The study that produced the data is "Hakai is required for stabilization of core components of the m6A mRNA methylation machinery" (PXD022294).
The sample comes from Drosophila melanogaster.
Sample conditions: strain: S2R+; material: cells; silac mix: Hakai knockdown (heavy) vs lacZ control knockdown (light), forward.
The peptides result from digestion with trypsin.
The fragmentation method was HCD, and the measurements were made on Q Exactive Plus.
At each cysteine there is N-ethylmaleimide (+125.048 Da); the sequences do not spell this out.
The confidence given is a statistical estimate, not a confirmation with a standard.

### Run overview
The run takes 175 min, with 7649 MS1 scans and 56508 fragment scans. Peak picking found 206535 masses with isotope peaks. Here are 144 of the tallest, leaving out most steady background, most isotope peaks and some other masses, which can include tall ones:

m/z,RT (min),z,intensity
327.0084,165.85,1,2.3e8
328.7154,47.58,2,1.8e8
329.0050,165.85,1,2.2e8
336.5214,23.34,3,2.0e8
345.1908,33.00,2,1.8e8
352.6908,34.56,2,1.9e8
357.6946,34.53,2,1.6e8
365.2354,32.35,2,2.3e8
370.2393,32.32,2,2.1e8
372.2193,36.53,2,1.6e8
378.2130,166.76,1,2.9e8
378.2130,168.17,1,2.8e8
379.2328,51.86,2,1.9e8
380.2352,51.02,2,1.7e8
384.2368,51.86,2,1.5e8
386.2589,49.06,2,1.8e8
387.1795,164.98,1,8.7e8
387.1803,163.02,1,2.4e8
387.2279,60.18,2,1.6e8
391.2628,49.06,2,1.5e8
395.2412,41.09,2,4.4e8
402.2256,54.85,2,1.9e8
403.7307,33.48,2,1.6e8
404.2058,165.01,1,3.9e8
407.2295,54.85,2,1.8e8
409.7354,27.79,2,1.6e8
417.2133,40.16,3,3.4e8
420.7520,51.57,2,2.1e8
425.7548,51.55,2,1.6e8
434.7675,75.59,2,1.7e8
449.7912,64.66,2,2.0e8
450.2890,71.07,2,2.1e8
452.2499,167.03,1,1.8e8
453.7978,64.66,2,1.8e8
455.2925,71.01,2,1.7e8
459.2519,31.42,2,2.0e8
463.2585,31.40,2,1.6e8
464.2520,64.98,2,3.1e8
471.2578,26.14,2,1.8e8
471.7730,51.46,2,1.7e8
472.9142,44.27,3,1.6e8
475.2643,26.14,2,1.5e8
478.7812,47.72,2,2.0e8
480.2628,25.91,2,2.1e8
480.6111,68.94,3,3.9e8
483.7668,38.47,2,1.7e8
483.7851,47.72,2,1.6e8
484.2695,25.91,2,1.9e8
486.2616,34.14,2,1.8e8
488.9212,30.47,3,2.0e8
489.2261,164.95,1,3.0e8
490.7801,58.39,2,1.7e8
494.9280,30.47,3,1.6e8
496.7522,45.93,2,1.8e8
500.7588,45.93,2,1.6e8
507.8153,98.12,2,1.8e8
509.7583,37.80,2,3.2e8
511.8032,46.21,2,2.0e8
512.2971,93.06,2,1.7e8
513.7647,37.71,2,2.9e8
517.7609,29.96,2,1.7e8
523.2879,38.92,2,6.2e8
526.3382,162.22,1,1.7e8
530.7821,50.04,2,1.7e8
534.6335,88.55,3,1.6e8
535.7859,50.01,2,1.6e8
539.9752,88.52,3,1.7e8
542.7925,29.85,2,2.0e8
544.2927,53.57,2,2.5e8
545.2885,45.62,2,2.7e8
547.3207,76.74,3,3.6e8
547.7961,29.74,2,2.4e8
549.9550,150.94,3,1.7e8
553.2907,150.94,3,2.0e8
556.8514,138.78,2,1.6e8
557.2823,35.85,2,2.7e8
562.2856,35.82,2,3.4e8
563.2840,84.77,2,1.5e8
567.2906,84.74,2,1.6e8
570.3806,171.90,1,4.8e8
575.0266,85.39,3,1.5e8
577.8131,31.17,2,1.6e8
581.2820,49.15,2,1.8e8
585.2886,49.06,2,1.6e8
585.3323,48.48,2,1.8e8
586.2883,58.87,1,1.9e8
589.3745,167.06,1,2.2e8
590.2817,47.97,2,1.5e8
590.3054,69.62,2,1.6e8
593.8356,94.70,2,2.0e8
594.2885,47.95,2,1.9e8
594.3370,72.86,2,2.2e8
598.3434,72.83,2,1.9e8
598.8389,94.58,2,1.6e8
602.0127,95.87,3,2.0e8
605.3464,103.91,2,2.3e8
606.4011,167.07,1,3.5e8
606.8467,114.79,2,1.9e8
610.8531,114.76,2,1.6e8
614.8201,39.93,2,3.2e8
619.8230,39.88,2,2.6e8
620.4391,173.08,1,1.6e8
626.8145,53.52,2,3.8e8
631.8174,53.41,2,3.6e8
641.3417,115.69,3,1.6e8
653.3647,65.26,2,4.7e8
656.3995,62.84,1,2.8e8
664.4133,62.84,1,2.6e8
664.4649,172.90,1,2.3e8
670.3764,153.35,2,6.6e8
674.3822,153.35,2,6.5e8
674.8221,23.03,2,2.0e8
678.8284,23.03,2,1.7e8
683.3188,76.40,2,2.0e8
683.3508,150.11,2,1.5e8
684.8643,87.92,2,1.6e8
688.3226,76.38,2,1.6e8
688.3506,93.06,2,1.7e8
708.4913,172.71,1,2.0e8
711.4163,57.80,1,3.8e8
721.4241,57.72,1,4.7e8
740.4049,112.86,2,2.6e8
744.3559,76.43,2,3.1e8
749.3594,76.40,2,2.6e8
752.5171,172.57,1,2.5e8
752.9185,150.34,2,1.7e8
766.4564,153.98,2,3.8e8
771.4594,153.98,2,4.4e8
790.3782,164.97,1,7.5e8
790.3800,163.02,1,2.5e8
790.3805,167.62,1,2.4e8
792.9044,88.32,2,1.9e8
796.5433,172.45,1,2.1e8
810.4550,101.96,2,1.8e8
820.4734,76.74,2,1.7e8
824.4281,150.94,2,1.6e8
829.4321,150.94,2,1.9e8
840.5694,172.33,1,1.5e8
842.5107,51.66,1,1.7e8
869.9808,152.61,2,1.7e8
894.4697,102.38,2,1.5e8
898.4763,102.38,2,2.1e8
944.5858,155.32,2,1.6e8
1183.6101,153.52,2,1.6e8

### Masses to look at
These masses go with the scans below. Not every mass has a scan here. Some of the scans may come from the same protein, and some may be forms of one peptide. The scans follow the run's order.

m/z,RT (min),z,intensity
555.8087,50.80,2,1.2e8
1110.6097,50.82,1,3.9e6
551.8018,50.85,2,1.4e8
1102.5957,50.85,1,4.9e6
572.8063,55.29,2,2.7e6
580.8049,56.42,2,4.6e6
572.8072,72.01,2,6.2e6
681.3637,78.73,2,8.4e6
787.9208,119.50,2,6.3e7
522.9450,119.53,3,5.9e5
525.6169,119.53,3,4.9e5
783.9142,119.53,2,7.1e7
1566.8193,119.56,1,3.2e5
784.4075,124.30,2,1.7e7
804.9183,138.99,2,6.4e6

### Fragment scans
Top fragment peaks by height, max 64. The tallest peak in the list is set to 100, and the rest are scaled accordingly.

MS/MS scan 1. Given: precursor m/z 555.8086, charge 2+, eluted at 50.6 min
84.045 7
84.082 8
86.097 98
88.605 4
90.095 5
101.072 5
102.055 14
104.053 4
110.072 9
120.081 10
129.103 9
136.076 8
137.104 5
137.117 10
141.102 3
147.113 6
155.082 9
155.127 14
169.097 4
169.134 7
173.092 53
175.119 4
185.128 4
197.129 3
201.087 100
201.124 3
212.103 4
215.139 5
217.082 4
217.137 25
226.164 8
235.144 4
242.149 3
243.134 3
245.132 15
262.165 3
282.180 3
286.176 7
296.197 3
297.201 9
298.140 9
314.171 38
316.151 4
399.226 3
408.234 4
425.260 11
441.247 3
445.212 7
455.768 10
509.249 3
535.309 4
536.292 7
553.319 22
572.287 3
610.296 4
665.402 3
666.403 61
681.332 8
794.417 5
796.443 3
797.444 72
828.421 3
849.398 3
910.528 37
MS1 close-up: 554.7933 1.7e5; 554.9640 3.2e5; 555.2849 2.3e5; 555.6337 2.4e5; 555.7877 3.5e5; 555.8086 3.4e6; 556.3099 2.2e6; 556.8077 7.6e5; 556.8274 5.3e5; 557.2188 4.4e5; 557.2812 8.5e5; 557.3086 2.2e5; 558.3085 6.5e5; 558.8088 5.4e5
Sequence: AEIMLQQAAK[Label:13C(6)15N(2)]
Reliability: high, 99%
Not ruled out: none close
From: Fimbrin (Fim, O61604)
Ions assigned: imm. E-H2O (84.05) | imm. L/I (86.10) | imm. Q (101.07) | imm. E (102.06) | imm. M (104.05) | y1-H2O (137.12) | y1 (155.13) | a2 (173.09) | b2 (201.09) | internal EI-CO (215.14) | internal IM-CO (217.14) | y2 (226.16) | internal LQ (242.15) | internal EI (243.13) | internal IM (245.13) | a3 (286.18) | y3 (297.20) | b3 (314.17) | y7 2+ (399.23) | y4-NH3 (408.23) | y4 (425.26) | internal LQQA (441.25) | b4 (445.21) | y8 2+ (455.77) | y5-NH3 (536.29) | y5 (553.32) | y6 (666.40) | y7 (797.44) | y8 (910.53)

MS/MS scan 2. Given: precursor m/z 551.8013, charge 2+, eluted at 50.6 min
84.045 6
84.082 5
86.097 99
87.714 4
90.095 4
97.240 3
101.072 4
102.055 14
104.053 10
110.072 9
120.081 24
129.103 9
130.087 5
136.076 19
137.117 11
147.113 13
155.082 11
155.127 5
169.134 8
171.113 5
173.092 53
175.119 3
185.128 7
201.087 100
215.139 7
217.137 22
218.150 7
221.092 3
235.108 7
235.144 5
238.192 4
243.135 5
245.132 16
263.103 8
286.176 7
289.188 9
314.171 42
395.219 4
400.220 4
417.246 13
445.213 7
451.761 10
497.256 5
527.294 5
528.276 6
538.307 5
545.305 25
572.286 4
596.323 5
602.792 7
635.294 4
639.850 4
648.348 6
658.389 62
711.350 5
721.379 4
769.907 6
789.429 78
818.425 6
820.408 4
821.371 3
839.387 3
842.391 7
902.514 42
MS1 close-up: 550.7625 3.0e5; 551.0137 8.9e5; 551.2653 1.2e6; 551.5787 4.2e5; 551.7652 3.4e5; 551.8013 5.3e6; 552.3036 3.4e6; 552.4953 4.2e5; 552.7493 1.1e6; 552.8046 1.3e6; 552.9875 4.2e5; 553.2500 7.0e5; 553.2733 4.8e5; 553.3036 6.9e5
Compared with scan 1, the neutral mass is about 8.01 Da lighter. The peaks in common include scan 1's b2, b3 and b4. Shifted by that mass: that scan's y1 to 147.11, y2 to 218.15, y3 to 289.19, y4 to 417.25, y5 to 545.31.
Sequence: AEIMLQQAAK
Reliability: high, 99%
Not ruled out: none close
From: Fimbrin (Fim, O61604)
Ions assigned: imm. E-H2O (84.05) | imm. K-NH3 (84.08) | imm. L/I (86.10) | imm. Q (101.07) | imm. E (102.06) | imm. M (104.05) | y1-H2O (129.10) | y1-NH3 (130.09) | y1 (147.11) | a2 (173.09) | b2 (201.09) | internal EI-CO (215.14) | internal IM-CO (217.14) | y2 (218.15) | internal EI (243.14) | internal IM (245.13) | a3 (286.18) | y3 (289.19) | b3 (314.17) | y7 2+ (395.22) | y4-NH3 (400.22) | y4 (417.25) | b4 (445.21) | y8 2+ (451.76) | y5-NH3 (528.28) | y5 (545.31) | y6 (658.39) | y7 (789.43) | y8 (902.51)

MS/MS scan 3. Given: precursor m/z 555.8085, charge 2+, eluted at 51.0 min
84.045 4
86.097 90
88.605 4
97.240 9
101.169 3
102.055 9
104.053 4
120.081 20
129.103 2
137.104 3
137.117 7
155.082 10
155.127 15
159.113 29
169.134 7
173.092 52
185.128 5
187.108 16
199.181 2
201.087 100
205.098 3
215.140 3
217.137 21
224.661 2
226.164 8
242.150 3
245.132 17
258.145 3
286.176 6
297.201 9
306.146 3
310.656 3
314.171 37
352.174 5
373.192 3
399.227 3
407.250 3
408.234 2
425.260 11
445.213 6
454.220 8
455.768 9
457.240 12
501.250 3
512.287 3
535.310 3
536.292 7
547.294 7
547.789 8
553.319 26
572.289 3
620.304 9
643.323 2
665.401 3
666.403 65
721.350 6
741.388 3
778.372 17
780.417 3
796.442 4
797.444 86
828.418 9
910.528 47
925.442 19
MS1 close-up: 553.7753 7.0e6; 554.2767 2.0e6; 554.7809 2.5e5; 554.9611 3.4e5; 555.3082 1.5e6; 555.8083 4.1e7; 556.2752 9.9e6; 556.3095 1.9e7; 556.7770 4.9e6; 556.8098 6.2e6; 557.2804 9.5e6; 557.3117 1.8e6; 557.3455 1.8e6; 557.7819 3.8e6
The same precursor as scan 1 and at about the same time. The peaks in common include scan 1's y3, y4, y5, y6, y7, y7 2+, y8 and y8 2+.
Sequence: AEIMLQQAAK[Label:13C(6)15N(2)]
Reliability: high, 99%
Not ruled out: none close
From: Fimbrin (Fim, O61604)
Ions assigned: imm. E-H2O (84.05) | imm. L/I (86.10) | imm. E (102.06) | imm. M (104.05) | y1-H2O (137.12) | y1 (155.13) | a2 (173.09) | b2 (201.09) | internal IM-CO (217.14) | y2 (226.16) | internal LQ (242.15) | internal IM (245.13) | a3 (286.18) | y3 (297.20) | b3 (314.17) | internal MLQ (373.19) | y7 2+ (399.23) | y4-H2O (407.25) | y4-NH3 (408.23) | y4 (425.26) | b4 (445.21) | y8 2+ (455.77) | internal MLQQ (501.25) | y5-NH3 (536.29) | precursor-NH3 2+ (547.29) | y5 (553.32) | y6 (666.40) | y7-NH3 (780.42) | y7 (797.44) | y8 (910.53)

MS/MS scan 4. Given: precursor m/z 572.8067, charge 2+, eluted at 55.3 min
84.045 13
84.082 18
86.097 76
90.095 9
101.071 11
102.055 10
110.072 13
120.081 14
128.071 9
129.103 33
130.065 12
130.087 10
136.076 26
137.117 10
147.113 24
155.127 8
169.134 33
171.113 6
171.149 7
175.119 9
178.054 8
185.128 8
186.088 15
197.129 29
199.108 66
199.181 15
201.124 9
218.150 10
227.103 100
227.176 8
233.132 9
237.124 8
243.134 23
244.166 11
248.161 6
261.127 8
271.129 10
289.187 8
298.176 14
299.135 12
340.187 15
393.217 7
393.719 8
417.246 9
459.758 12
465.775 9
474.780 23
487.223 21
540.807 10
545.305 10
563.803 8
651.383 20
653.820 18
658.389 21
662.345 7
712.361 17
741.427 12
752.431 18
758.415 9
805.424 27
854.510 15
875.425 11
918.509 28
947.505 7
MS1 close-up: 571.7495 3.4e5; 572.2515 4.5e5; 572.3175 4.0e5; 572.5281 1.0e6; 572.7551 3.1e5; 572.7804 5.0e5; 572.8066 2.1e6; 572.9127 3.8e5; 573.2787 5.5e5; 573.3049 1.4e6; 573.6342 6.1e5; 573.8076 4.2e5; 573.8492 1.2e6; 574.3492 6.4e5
Against scan 2, this peptide measures about 42.01 Da heavier. Recurring here: that scan's y1, y2, y3, y4, y5 and y6. Shifted by that mass: scan 2's b4 to 487.22.
Sequence: [Delta:H(2)C(2)]-AEIM[Oxidation]LQQAAK
Reliability: fairly high, 85%
Not ruled out: none close
From: Fimbrin (Fim, O61604)
Ions assigned: imm. E-H2O (84.05) | imm. K-NH3 (84.08) | imm. L/I (86.10) | imm. Q (101.07) | imm. E (102.06) | y1-H2O (129.10) | y1-NH3 (130.09) | y1 (147.11) | a2 (199.11) | y2-NH3 (201.12) | y2 (218.15) | b2 (227.10) | internal IM[Oxidation]-CO (233.13) | internal EI (243.13) | internal IM[Oxidation] (261.13) | y3 (289.19) | b3 (340.19) | y4 (417.25) | y8 2+ (459.76) | b4 (487.22) | precursor-CH4SO 2+ (540.81) | y5 (545.31) | precursor-H2O 2+ (563.80) | y6 (658.39) | y7-CH4SO (741.43) | y7 (805.42) | y8-CH4SO (854.51) | y8 (918.51)

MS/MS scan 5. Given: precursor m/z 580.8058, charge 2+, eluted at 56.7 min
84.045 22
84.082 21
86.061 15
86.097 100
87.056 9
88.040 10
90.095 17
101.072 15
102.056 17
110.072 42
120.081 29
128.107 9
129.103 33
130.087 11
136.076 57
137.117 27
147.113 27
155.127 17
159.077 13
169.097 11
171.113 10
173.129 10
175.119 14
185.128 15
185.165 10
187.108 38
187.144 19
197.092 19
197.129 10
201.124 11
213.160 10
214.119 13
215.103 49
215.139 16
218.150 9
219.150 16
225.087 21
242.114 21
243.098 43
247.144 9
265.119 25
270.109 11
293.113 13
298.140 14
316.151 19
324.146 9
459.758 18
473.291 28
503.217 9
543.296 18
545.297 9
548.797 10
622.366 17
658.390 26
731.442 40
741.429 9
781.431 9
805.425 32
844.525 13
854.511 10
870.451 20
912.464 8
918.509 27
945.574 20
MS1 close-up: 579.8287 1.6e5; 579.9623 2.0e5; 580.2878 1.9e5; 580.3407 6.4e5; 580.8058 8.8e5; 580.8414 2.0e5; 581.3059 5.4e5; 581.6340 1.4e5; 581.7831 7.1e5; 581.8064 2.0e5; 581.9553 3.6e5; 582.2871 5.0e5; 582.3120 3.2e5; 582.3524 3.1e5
Compared with scan 4, this peptide measures about 16.00 Da heavier. Shared peaks include scan 4's y1, y2, y6, y7, y8 and y8 2+. Shifted by that mass: scan 4's b2 to 243.10, b4 to 503.22.
Sequence: [Acetyl]-AEIM[Oxidation]LQQAAK
Reliability: low, 60%
Not ruled out: none close
From: Fimbrin (Fim, O61604), if the peptide is right
Ions assigned: imm. E-H2O (84.05) | imm. K-NH3 (84.08) | a1 (86.06) | imm. L/I (86.10) | imm. Q (101.07) | imm. E (102.06) | y1-H2O (129.10) | y1-NH3 (130.09) | y1 (147.11) | y2-NH3 (201.12) | a2 (215.10) | y2 (218.15) | b2-H2O (225.09) | b2 (243.10) | y8 2+ (459.76) | b4 (503.22) | y6 (658.39) | y7-CH4SO (741.43) | y7 (805.43) | y8-CH4SO (854.51) | y8 (918.51)

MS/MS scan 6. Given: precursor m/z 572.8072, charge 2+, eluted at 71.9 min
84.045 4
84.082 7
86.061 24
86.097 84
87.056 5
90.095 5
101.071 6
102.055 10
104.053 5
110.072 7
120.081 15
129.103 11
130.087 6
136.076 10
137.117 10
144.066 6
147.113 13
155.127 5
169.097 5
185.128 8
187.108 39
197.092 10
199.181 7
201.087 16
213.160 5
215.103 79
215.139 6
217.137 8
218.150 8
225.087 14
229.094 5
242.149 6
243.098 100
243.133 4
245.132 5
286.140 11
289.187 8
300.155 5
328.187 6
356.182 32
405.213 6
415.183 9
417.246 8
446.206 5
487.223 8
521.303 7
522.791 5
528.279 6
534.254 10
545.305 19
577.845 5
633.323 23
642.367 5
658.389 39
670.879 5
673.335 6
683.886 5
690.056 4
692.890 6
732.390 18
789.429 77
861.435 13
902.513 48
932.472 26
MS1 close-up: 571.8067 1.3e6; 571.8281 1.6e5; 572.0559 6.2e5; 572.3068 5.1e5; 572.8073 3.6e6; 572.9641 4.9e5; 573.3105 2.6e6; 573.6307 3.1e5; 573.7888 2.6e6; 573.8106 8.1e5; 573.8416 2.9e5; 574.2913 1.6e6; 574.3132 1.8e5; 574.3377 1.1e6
Relative to scan 2, this peptide measures about 42.01 Da heavier. Shared peaks include that scan's y1, y2, y3, y4, y5, y6, y7 and y8. Shifted by that mass: that scan's b2 to 243.10, b3 to 356.18, b4 to 487.22.
Sequence: [Acetyl]-AEIMLQQAAK
Reliability: medium, 75%
Not ruled out: none close
From: Fimbrin (Fim, O61604), if the peptide is right
Ions assigned: imm. E-H2O (84.05) | imm. K-NH3 (84.08) | a1 (86.06) | imm. L/I (86.10) | imm. Q (101.07) | imm. E (102.06) | imm. M (104.05) | y1-H2O (129.10) | y1-NH3 (130.09) | y1 (147.11) | a2 (215.10) | internal EI-CO (215.14) | internal IM-CO (217.14) | y2 (218.15) | b2-H2O (225.09) | internal LQ (242.15) | b2 (243.10) | internal EI (243.13) | internal IM (245.13) | y3 (289.19) | a3 (328.19) | b3 (356.18) | y4 (417.25) | b4 (487.22) | y5-NH3 (528.28) | y5 (545.31) | y6 (658.39) | y7 (789.43) | y8 (902.51)

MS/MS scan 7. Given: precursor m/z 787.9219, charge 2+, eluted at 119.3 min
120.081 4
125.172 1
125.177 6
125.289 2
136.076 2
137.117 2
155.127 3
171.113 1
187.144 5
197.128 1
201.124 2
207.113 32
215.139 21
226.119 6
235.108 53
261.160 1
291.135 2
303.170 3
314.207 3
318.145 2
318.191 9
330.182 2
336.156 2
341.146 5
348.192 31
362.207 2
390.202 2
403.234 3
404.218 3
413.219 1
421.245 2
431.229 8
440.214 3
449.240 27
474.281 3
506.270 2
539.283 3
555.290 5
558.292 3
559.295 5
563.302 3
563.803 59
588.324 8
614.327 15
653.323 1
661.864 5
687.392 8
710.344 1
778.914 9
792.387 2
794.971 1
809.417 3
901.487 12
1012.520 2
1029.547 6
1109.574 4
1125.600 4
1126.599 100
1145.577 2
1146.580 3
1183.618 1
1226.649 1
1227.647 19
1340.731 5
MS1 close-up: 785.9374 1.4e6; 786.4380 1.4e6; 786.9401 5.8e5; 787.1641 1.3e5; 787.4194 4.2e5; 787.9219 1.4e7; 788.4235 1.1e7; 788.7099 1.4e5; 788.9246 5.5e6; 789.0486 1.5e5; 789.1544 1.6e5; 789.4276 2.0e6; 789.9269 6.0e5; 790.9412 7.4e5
Sequence: SFLTPQDVVNGVYK[Label:13C(6)15N(2)]
Reliability: high, 99%
Not ruled out: none close
From: Fimbrin (Fim, O61604)
Ions assigned: imm. F (120.08) | imm. Y (136.08) | y1-H2O (137.12) | y1 (155.13) | internal LT-CO (187.14) | internal LT-H2O (197.13) | a2 (207.11) | internal LT (215.14) | internal PQ (226.12) | b2 (235.11) | internal FL (261.16) | y2 (318.19) | b3-H2O (330.18) | internal PQD (341.15) | b3 (348.19) | internal FLT (362.21) | a4 (421.25) | b4-H2O (431.23) | internal PQDV (440.21) | b4 (449.24) | y4 (474.28) | y9-H2O 2+ (506.27) | internal PQDVV (539.28) | y10-NH3 2+ (555.29) | y10 2+ (563.80) | y5 (588.32) | y11 2+ (614.33) | internal PQDVVN (653.32) | y12-H2O 2+ (661.86) | y6 (687.39) | precursor-H2O 2+ (778.91) | y8 (901.49) | y9-NH3 (1012.52) | y9 (1029.55) | y10-NH3 (1109.57) | y10 (1126.60) | y11 (1227.65) | y12 (1340.73)

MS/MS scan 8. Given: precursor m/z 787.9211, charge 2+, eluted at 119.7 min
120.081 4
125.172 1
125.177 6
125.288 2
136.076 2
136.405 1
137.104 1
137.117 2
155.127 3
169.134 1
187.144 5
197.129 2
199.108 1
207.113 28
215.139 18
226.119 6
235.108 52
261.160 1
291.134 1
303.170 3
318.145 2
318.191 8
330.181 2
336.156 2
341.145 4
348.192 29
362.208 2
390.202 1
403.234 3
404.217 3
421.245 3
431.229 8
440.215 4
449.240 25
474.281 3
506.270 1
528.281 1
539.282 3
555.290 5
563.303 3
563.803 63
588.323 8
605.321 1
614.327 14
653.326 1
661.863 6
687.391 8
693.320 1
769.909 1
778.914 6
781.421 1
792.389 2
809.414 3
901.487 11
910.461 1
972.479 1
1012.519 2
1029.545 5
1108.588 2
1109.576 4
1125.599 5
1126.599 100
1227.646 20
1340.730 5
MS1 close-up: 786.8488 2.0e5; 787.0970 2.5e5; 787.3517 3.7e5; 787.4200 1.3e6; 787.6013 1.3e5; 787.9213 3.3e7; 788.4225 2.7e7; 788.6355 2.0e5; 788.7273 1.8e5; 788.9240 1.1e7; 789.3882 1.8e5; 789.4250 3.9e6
The same precursor as scan 7 and at about the same time. Shared peaks include scan 7's y6, y8, y9, y10, y10 2+, y11, y11 2+ and y12.
Sequence: SFLTPQDVVNGVYK[Label:13C(6)15N(2)]
Reliability: high, 99%
Not ruled out: none close
From: Fimbrin (Fim, O61604)
Ions assigned: imm. F (120.08) | imm. Y (136.08) | y1-H2O (137.12) | y1 (155.13) | internal LT-CO (187.14) | internal LT-H2O (197.13) | internal TP (199.11) | a2 (207.11) | internal LT (215.14) | internal PQ (226.12) | b2 (235.11) | internal FL (261.16) | y2 (318.19) | b3-H2O (330.18) | internal PQD (341.15) | b3 (348.19) | internal FLT (362.21) | a4 (421.25) | b4-H2O (431.23) | internal PQDV (440.22) | b4 (449.24) | y4 (474.28) | y9-H2O 2+ (506.27) | b5-H2O (528.28) | internal PQDVV (539.28) | y10-NH3 2+ (555.29) | y10 2+ (563.80) | y5 (588.32) | y11-H2O 2+ (605.32) | y11 2+ (614.33) | internal PQDVVN (653.33) | y12-H2O 2+ (661.86) | y6 (687.39) | precursor-H2O 2+ (778.91) | y8 (901.49) | y9-NH3 (1012.52) | y9 (1029.55) | y10-H2O (1108.59) | y10-NH3 (1109.58) | y10 (1126.60) | y11 (1227.65) | y12 (1340.73)

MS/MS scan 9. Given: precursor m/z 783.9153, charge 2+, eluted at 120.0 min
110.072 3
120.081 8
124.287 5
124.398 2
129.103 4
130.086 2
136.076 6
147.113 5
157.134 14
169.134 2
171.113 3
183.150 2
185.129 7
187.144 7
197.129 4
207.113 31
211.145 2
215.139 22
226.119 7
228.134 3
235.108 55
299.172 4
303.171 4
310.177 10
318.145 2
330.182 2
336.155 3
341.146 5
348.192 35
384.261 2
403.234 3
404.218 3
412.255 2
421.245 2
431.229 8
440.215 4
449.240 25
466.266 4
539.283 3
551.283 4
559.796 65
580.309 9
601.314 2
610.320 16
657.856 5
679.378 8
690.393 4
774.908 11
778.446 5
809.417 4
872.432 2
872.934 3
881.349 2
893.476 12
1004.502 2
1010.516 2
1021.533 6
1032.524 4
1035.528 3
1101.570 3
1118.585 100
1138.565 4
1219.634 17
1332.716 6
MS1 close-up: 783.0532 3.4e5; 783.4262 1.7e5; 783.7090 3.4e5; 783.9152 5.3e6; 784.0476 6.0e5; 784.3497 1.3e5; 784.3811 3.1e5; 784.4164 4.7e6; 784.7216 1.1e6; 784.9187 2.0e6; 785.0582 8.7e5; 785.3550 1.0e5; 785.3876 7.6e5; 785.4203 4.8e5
Relative to scan 8, this peptide measures about 8.01 Da lighter. The peaks in common include scan 8's b2, b3 and b4. Moved by the same mass: that scan's y1 to 147.11, y2 to 310.18, y4 to 466.27, y5 to 580.31, y6 to 679.38.
Sequence: SFLTPQDVVNGVYK
Reliability: high, 99%
Not ruled out: none close
From: Fimbrin (Fim, O61604)
Ions assigned: imm. F (120.08) | y1-H2O (129.10) | y1-NH3 (130.09) | imm. Y (136.08) | y1 (147.11) | internal LT-CO (187.14) | internal LT-H2O (197.13) | a2 (207.11) | internal LT (215.14) | internal PQ (226.12) | b2 (235.11) | y2 (310.18) | b3-H2O (330.18) | internal PQD (341.15) | b3 (348.19) | a4 (421.25) | b4-H2O (431.23) | internal PQDV (440.22) | b4 (449.24) | y4 (466.27) | internal PQDVV (539.28) | y10-NH3 2+ (551.28) | y10 2+ (559.80) | y5 (580.31) | y11-H2O 2+ (601.31) | y11 2+ (610.32) | y12-H2O 2+ (657.86) | y6 (679.38) | precursor-H2O 2+ (774.91) | y7 (778.45) | y8 (893.48) | y9-NH3 (1004.50) | y9 (1021.53) | y10 (1118.59) | y11 (1219.63) | y12 (1332.72)

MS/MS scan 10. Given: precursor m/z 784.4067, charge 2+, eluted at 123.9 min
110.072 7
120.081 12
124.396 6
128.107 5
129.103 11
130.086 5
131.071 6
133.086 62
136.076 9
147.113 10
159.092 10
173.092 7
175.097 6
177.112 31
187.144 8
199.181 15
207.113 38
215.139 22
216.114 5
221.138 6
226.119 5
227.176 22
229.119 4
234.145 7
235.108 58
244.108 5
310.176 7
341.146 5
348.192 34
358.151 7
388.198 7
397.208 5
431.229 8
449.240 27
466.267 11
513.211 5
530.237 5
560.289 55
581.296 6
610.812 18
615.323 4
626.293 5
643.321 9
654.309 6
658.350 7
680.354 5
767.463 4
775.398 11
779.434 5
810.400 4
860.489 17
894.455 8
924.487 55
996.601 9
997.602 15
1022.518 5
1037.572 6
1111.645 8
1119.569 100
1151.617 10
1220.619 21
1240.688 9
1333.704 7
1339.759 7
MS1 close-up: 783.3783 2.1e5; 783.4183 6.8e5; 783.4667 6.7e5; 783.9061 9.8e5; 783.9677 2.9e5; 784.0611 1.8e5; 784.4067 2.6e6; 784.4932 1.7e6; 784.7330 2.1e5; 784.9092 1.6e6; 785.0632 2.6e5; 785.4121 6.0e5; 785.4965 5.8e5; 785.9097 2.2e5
Compared with scan 9, this peptide measures about 0.98 Da heavier. Recurring here: that scan's b2, b3, b4, y1, y2 and y4. Shifted by that mass: scan 9's y5 to 581.30, y7 to 779.43, y8 to 894.46, y9 to 1022.52, y10 to 1119.57.
Sequence: SFLTPQDVVN[Deamidated]GVYK
Reliability: high, 99%
Not ruled out: none close
From: Fimbrin (Fim, O61604)
Ions assigned: imm. F (120.08) | y1-H2O (129.10) | y1-NH3 (130.09) | imm. Y (136.08) | y1 (147.11) | internal LT-CO (187.14) | a2 (207.11) | internal LT (215.14) | internal PQ (226.12) | b2 (235.11) | y2 (310.18) | internal PQD (341.15) | b3 (348.19) | b4-H2O (431.23) | b4 (449.24) | y4 (466.27) | y10 2+ (560.29) | y5 (581.30) | y11 2+ (610.81) | internal PQDVVN[Deamidated] (654.31) | y12-H2O 2+ (658.35) | precursor-H2O 2+ (775.40) | y7 (779.43) | y8 (894.46) | y9 (1022.52) | y10 (1119.57) | y11 (1220.62) | y12 (1333.70)

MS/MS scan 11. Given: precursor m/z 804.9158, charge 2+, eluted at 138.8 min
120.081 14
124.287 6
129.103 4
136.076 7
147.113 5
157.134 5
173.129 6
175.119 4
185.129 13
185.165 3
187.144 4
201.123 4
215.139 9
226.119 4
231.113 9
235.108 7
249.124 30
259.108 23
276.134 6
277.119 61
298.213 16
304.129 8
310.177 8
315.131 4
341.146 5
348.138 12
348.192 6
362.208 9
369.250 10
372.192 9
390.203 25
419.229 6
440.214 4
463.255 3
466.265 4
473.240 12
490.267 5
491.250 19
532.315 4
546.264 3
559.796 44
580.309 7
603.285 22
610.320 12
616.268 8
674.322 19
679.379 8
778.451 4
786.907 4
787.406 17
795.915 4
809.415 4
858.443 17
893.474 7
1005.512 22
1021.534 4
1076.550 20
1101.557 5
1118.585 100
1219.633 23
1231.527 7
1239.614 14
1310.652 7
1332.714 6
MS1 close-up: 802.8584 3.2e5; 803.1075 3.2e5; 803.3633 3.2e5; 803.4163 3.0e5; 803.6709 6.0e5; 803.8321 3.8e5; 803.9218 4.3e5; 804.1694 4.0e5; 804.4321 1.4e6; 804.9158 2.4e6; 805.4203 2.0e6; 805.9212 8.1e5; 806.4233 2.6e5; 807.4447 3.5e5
Compared with scan 9, the neutral mass is about 42.00 Da heavier. Recurring here: scan 9's y7, y8, y9, y10, y10 2+, y11, y11 2+ and y12. Moved by the same mass: that scan's b3 to 390.20, b4 to 491.25.
Sequence: [Acetyl]-SFLTPQDVVNGVYK
Reliability: medium, 80%
Not ruled out: none close
From: Fimbrin (Fim, O61604), if the peptide is right
Ions assigned: imm. F (120.08) | y1-H2O (129.10) | imm. Y (136.08) | y1 (147.11) | internal LT-CO (187.14) | internal LT (215.14) | internal PQ (226.12) | a2 (249.12) | b2-H2O (259.11) | b2 (277.12) | y2 (310.18) | internal PQD (341.15) | a3 (362.21) | b3-H2O (372.19) | b3 (390.20) | internal PQDV (440.21) | a4 (463.26) | y4 (466.27) | b4-H2O (473.24) | b4 (491.25) | y10 2+ (559.80) | y5 (580.31) | y11 2+ (610.32) | y6 (679.38) | y7 (778.45) | precursor-H2O 2+ (795.92) | y8 (893.47) | y9 (1021.53) | y10-NH3 (1101.56) | y10 (1118.59) | y11 (1219.63) | y12 (1332.71)

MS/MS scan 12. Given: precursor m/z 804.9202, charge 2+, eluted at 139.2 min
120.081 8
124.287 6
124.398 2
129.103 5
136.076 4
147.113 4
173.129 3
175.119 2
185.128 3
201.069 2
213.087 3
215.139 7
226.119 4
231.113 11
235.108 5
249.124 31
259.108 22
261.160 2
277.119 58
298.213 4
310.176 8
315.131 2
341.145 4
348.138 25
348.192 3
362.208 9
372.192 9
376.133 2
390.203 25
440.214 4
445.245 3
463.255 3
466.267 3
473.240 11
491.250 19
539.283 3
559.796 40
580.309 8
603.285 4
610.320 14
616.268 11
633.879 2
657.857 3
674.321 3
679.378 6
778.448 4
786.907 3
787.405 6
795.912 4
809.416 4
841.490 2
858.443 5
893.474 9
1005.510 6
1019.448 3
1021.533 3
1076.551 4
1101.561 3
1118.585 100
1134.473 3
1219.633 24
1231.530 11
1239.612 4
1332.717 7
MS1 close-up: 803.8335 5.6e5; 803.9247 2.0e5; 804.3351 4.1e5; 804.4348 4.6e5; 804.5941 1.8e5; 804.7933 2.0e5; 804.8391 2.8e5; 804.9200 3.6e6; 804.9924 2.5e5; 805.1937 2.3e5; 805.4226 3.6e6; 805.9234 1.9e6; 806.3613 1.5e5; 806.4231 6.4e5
Compared with scan 9, this peptide measures about 42.01 Da heavier. Recurring here: scan 9's y7, y8, y9, y10, y10 2+, y11, y11 2+ and y12. Moved by the same mass: scan 9's b2 to 277.12, b3 to 390.20, b4 to 491.25.
Sequence: [Acetyl]-SFLTPQDVVNGVYK
Reliability: fairly high, 85%
Not ruled out: none close
From: Fimbrin (Fim, O61604)
Ions assigned: imm. F (120.08) | y1-H2O (129.10) | imm. Y (136.08) | y1 (147.11) | internal LT (215.14) | internal PQ (226.12) | a2 (249.12) | b2-H2O (259.11) | internal FL (261.16) | b2 (277.12) | y2 (310.18) | internal PQD (341.15) | a3 (362.21) | b3-H2O (372.19) | b3 (390.20) | internal PQDV (440.21) | a4 (463.26) | y4 (466.27) | b4-H2O (473.24) | b4 (491.25) | internal PQDVV (539.28) | y10 2+ (559.80) | y5 (580.31) | y11 2+ (610.32) | y12-H2O 2+ (657.86) | y6 (679.38) | y7 (778.45) | precursor-H2O 2+ (795.91) | y8 (893.47) | y9 (1021.53) | y10-NH3 (1101.56) | y10 (1118.59) | y11 (1219.63) | y12 (1332.72)

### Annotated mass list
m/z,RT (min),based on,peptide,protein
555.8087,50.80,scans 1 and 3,AEIMLQQAAK[Label:13C(6)15N(2)],Fim
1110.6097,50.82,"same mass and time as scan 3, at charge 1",AEIMLQQAAK[Label:13C(6)15N(2)],Fim
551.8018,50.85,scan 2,AEIMLQQAAK,Fim
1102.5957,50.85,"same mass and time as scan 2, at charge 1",AEIMLQQAAK,Fim
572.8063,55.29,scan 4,[Delta:H(2)C(2)]-AEIM[Oxidation]LQQAAK,Fim
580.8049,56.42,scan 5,[Acetyl]-AEIM[Oxidation]LQQAAK (uncertain),"Fim, if the peptide is right"
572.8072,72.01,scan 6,[Acetyl]-AEIMLQQAAK (uncertain),"Fim, if the peptide is right"
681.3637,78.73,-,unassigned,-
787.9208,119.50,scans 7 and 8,SFLTPQDVVNGVYK[Label:13C(6)15N(2)],Fim
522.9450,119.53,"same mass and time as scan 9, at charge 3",SFLTPQDVVNGVYK,Fim
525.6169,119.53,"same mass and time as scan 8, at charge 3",SFLTPQDVVNGVYK[Label:13C(6)15N(2)],Fim
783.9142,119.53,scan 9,SFLTPQDVVNGVYK,Fim
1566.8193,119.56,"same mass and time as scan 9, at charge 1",SFLTPQDVVNGVYK,Fim
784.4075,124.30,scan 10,SFLTPQDVVN[Deamidated]GVYK,Fim
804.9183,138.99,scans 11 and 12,[Acetyl]-SFLTPQDVVNGVYK,Fim

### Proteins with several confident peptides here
- Scans 1, 2, 3, 4, 7, 8, 9, 10 and 12: 2 peptides of Fimbrin (Fim, O61604). These scans cover residues 333-342 and 347-360 of its 640 residues. Scans 5, 6 and 11 may belong here too.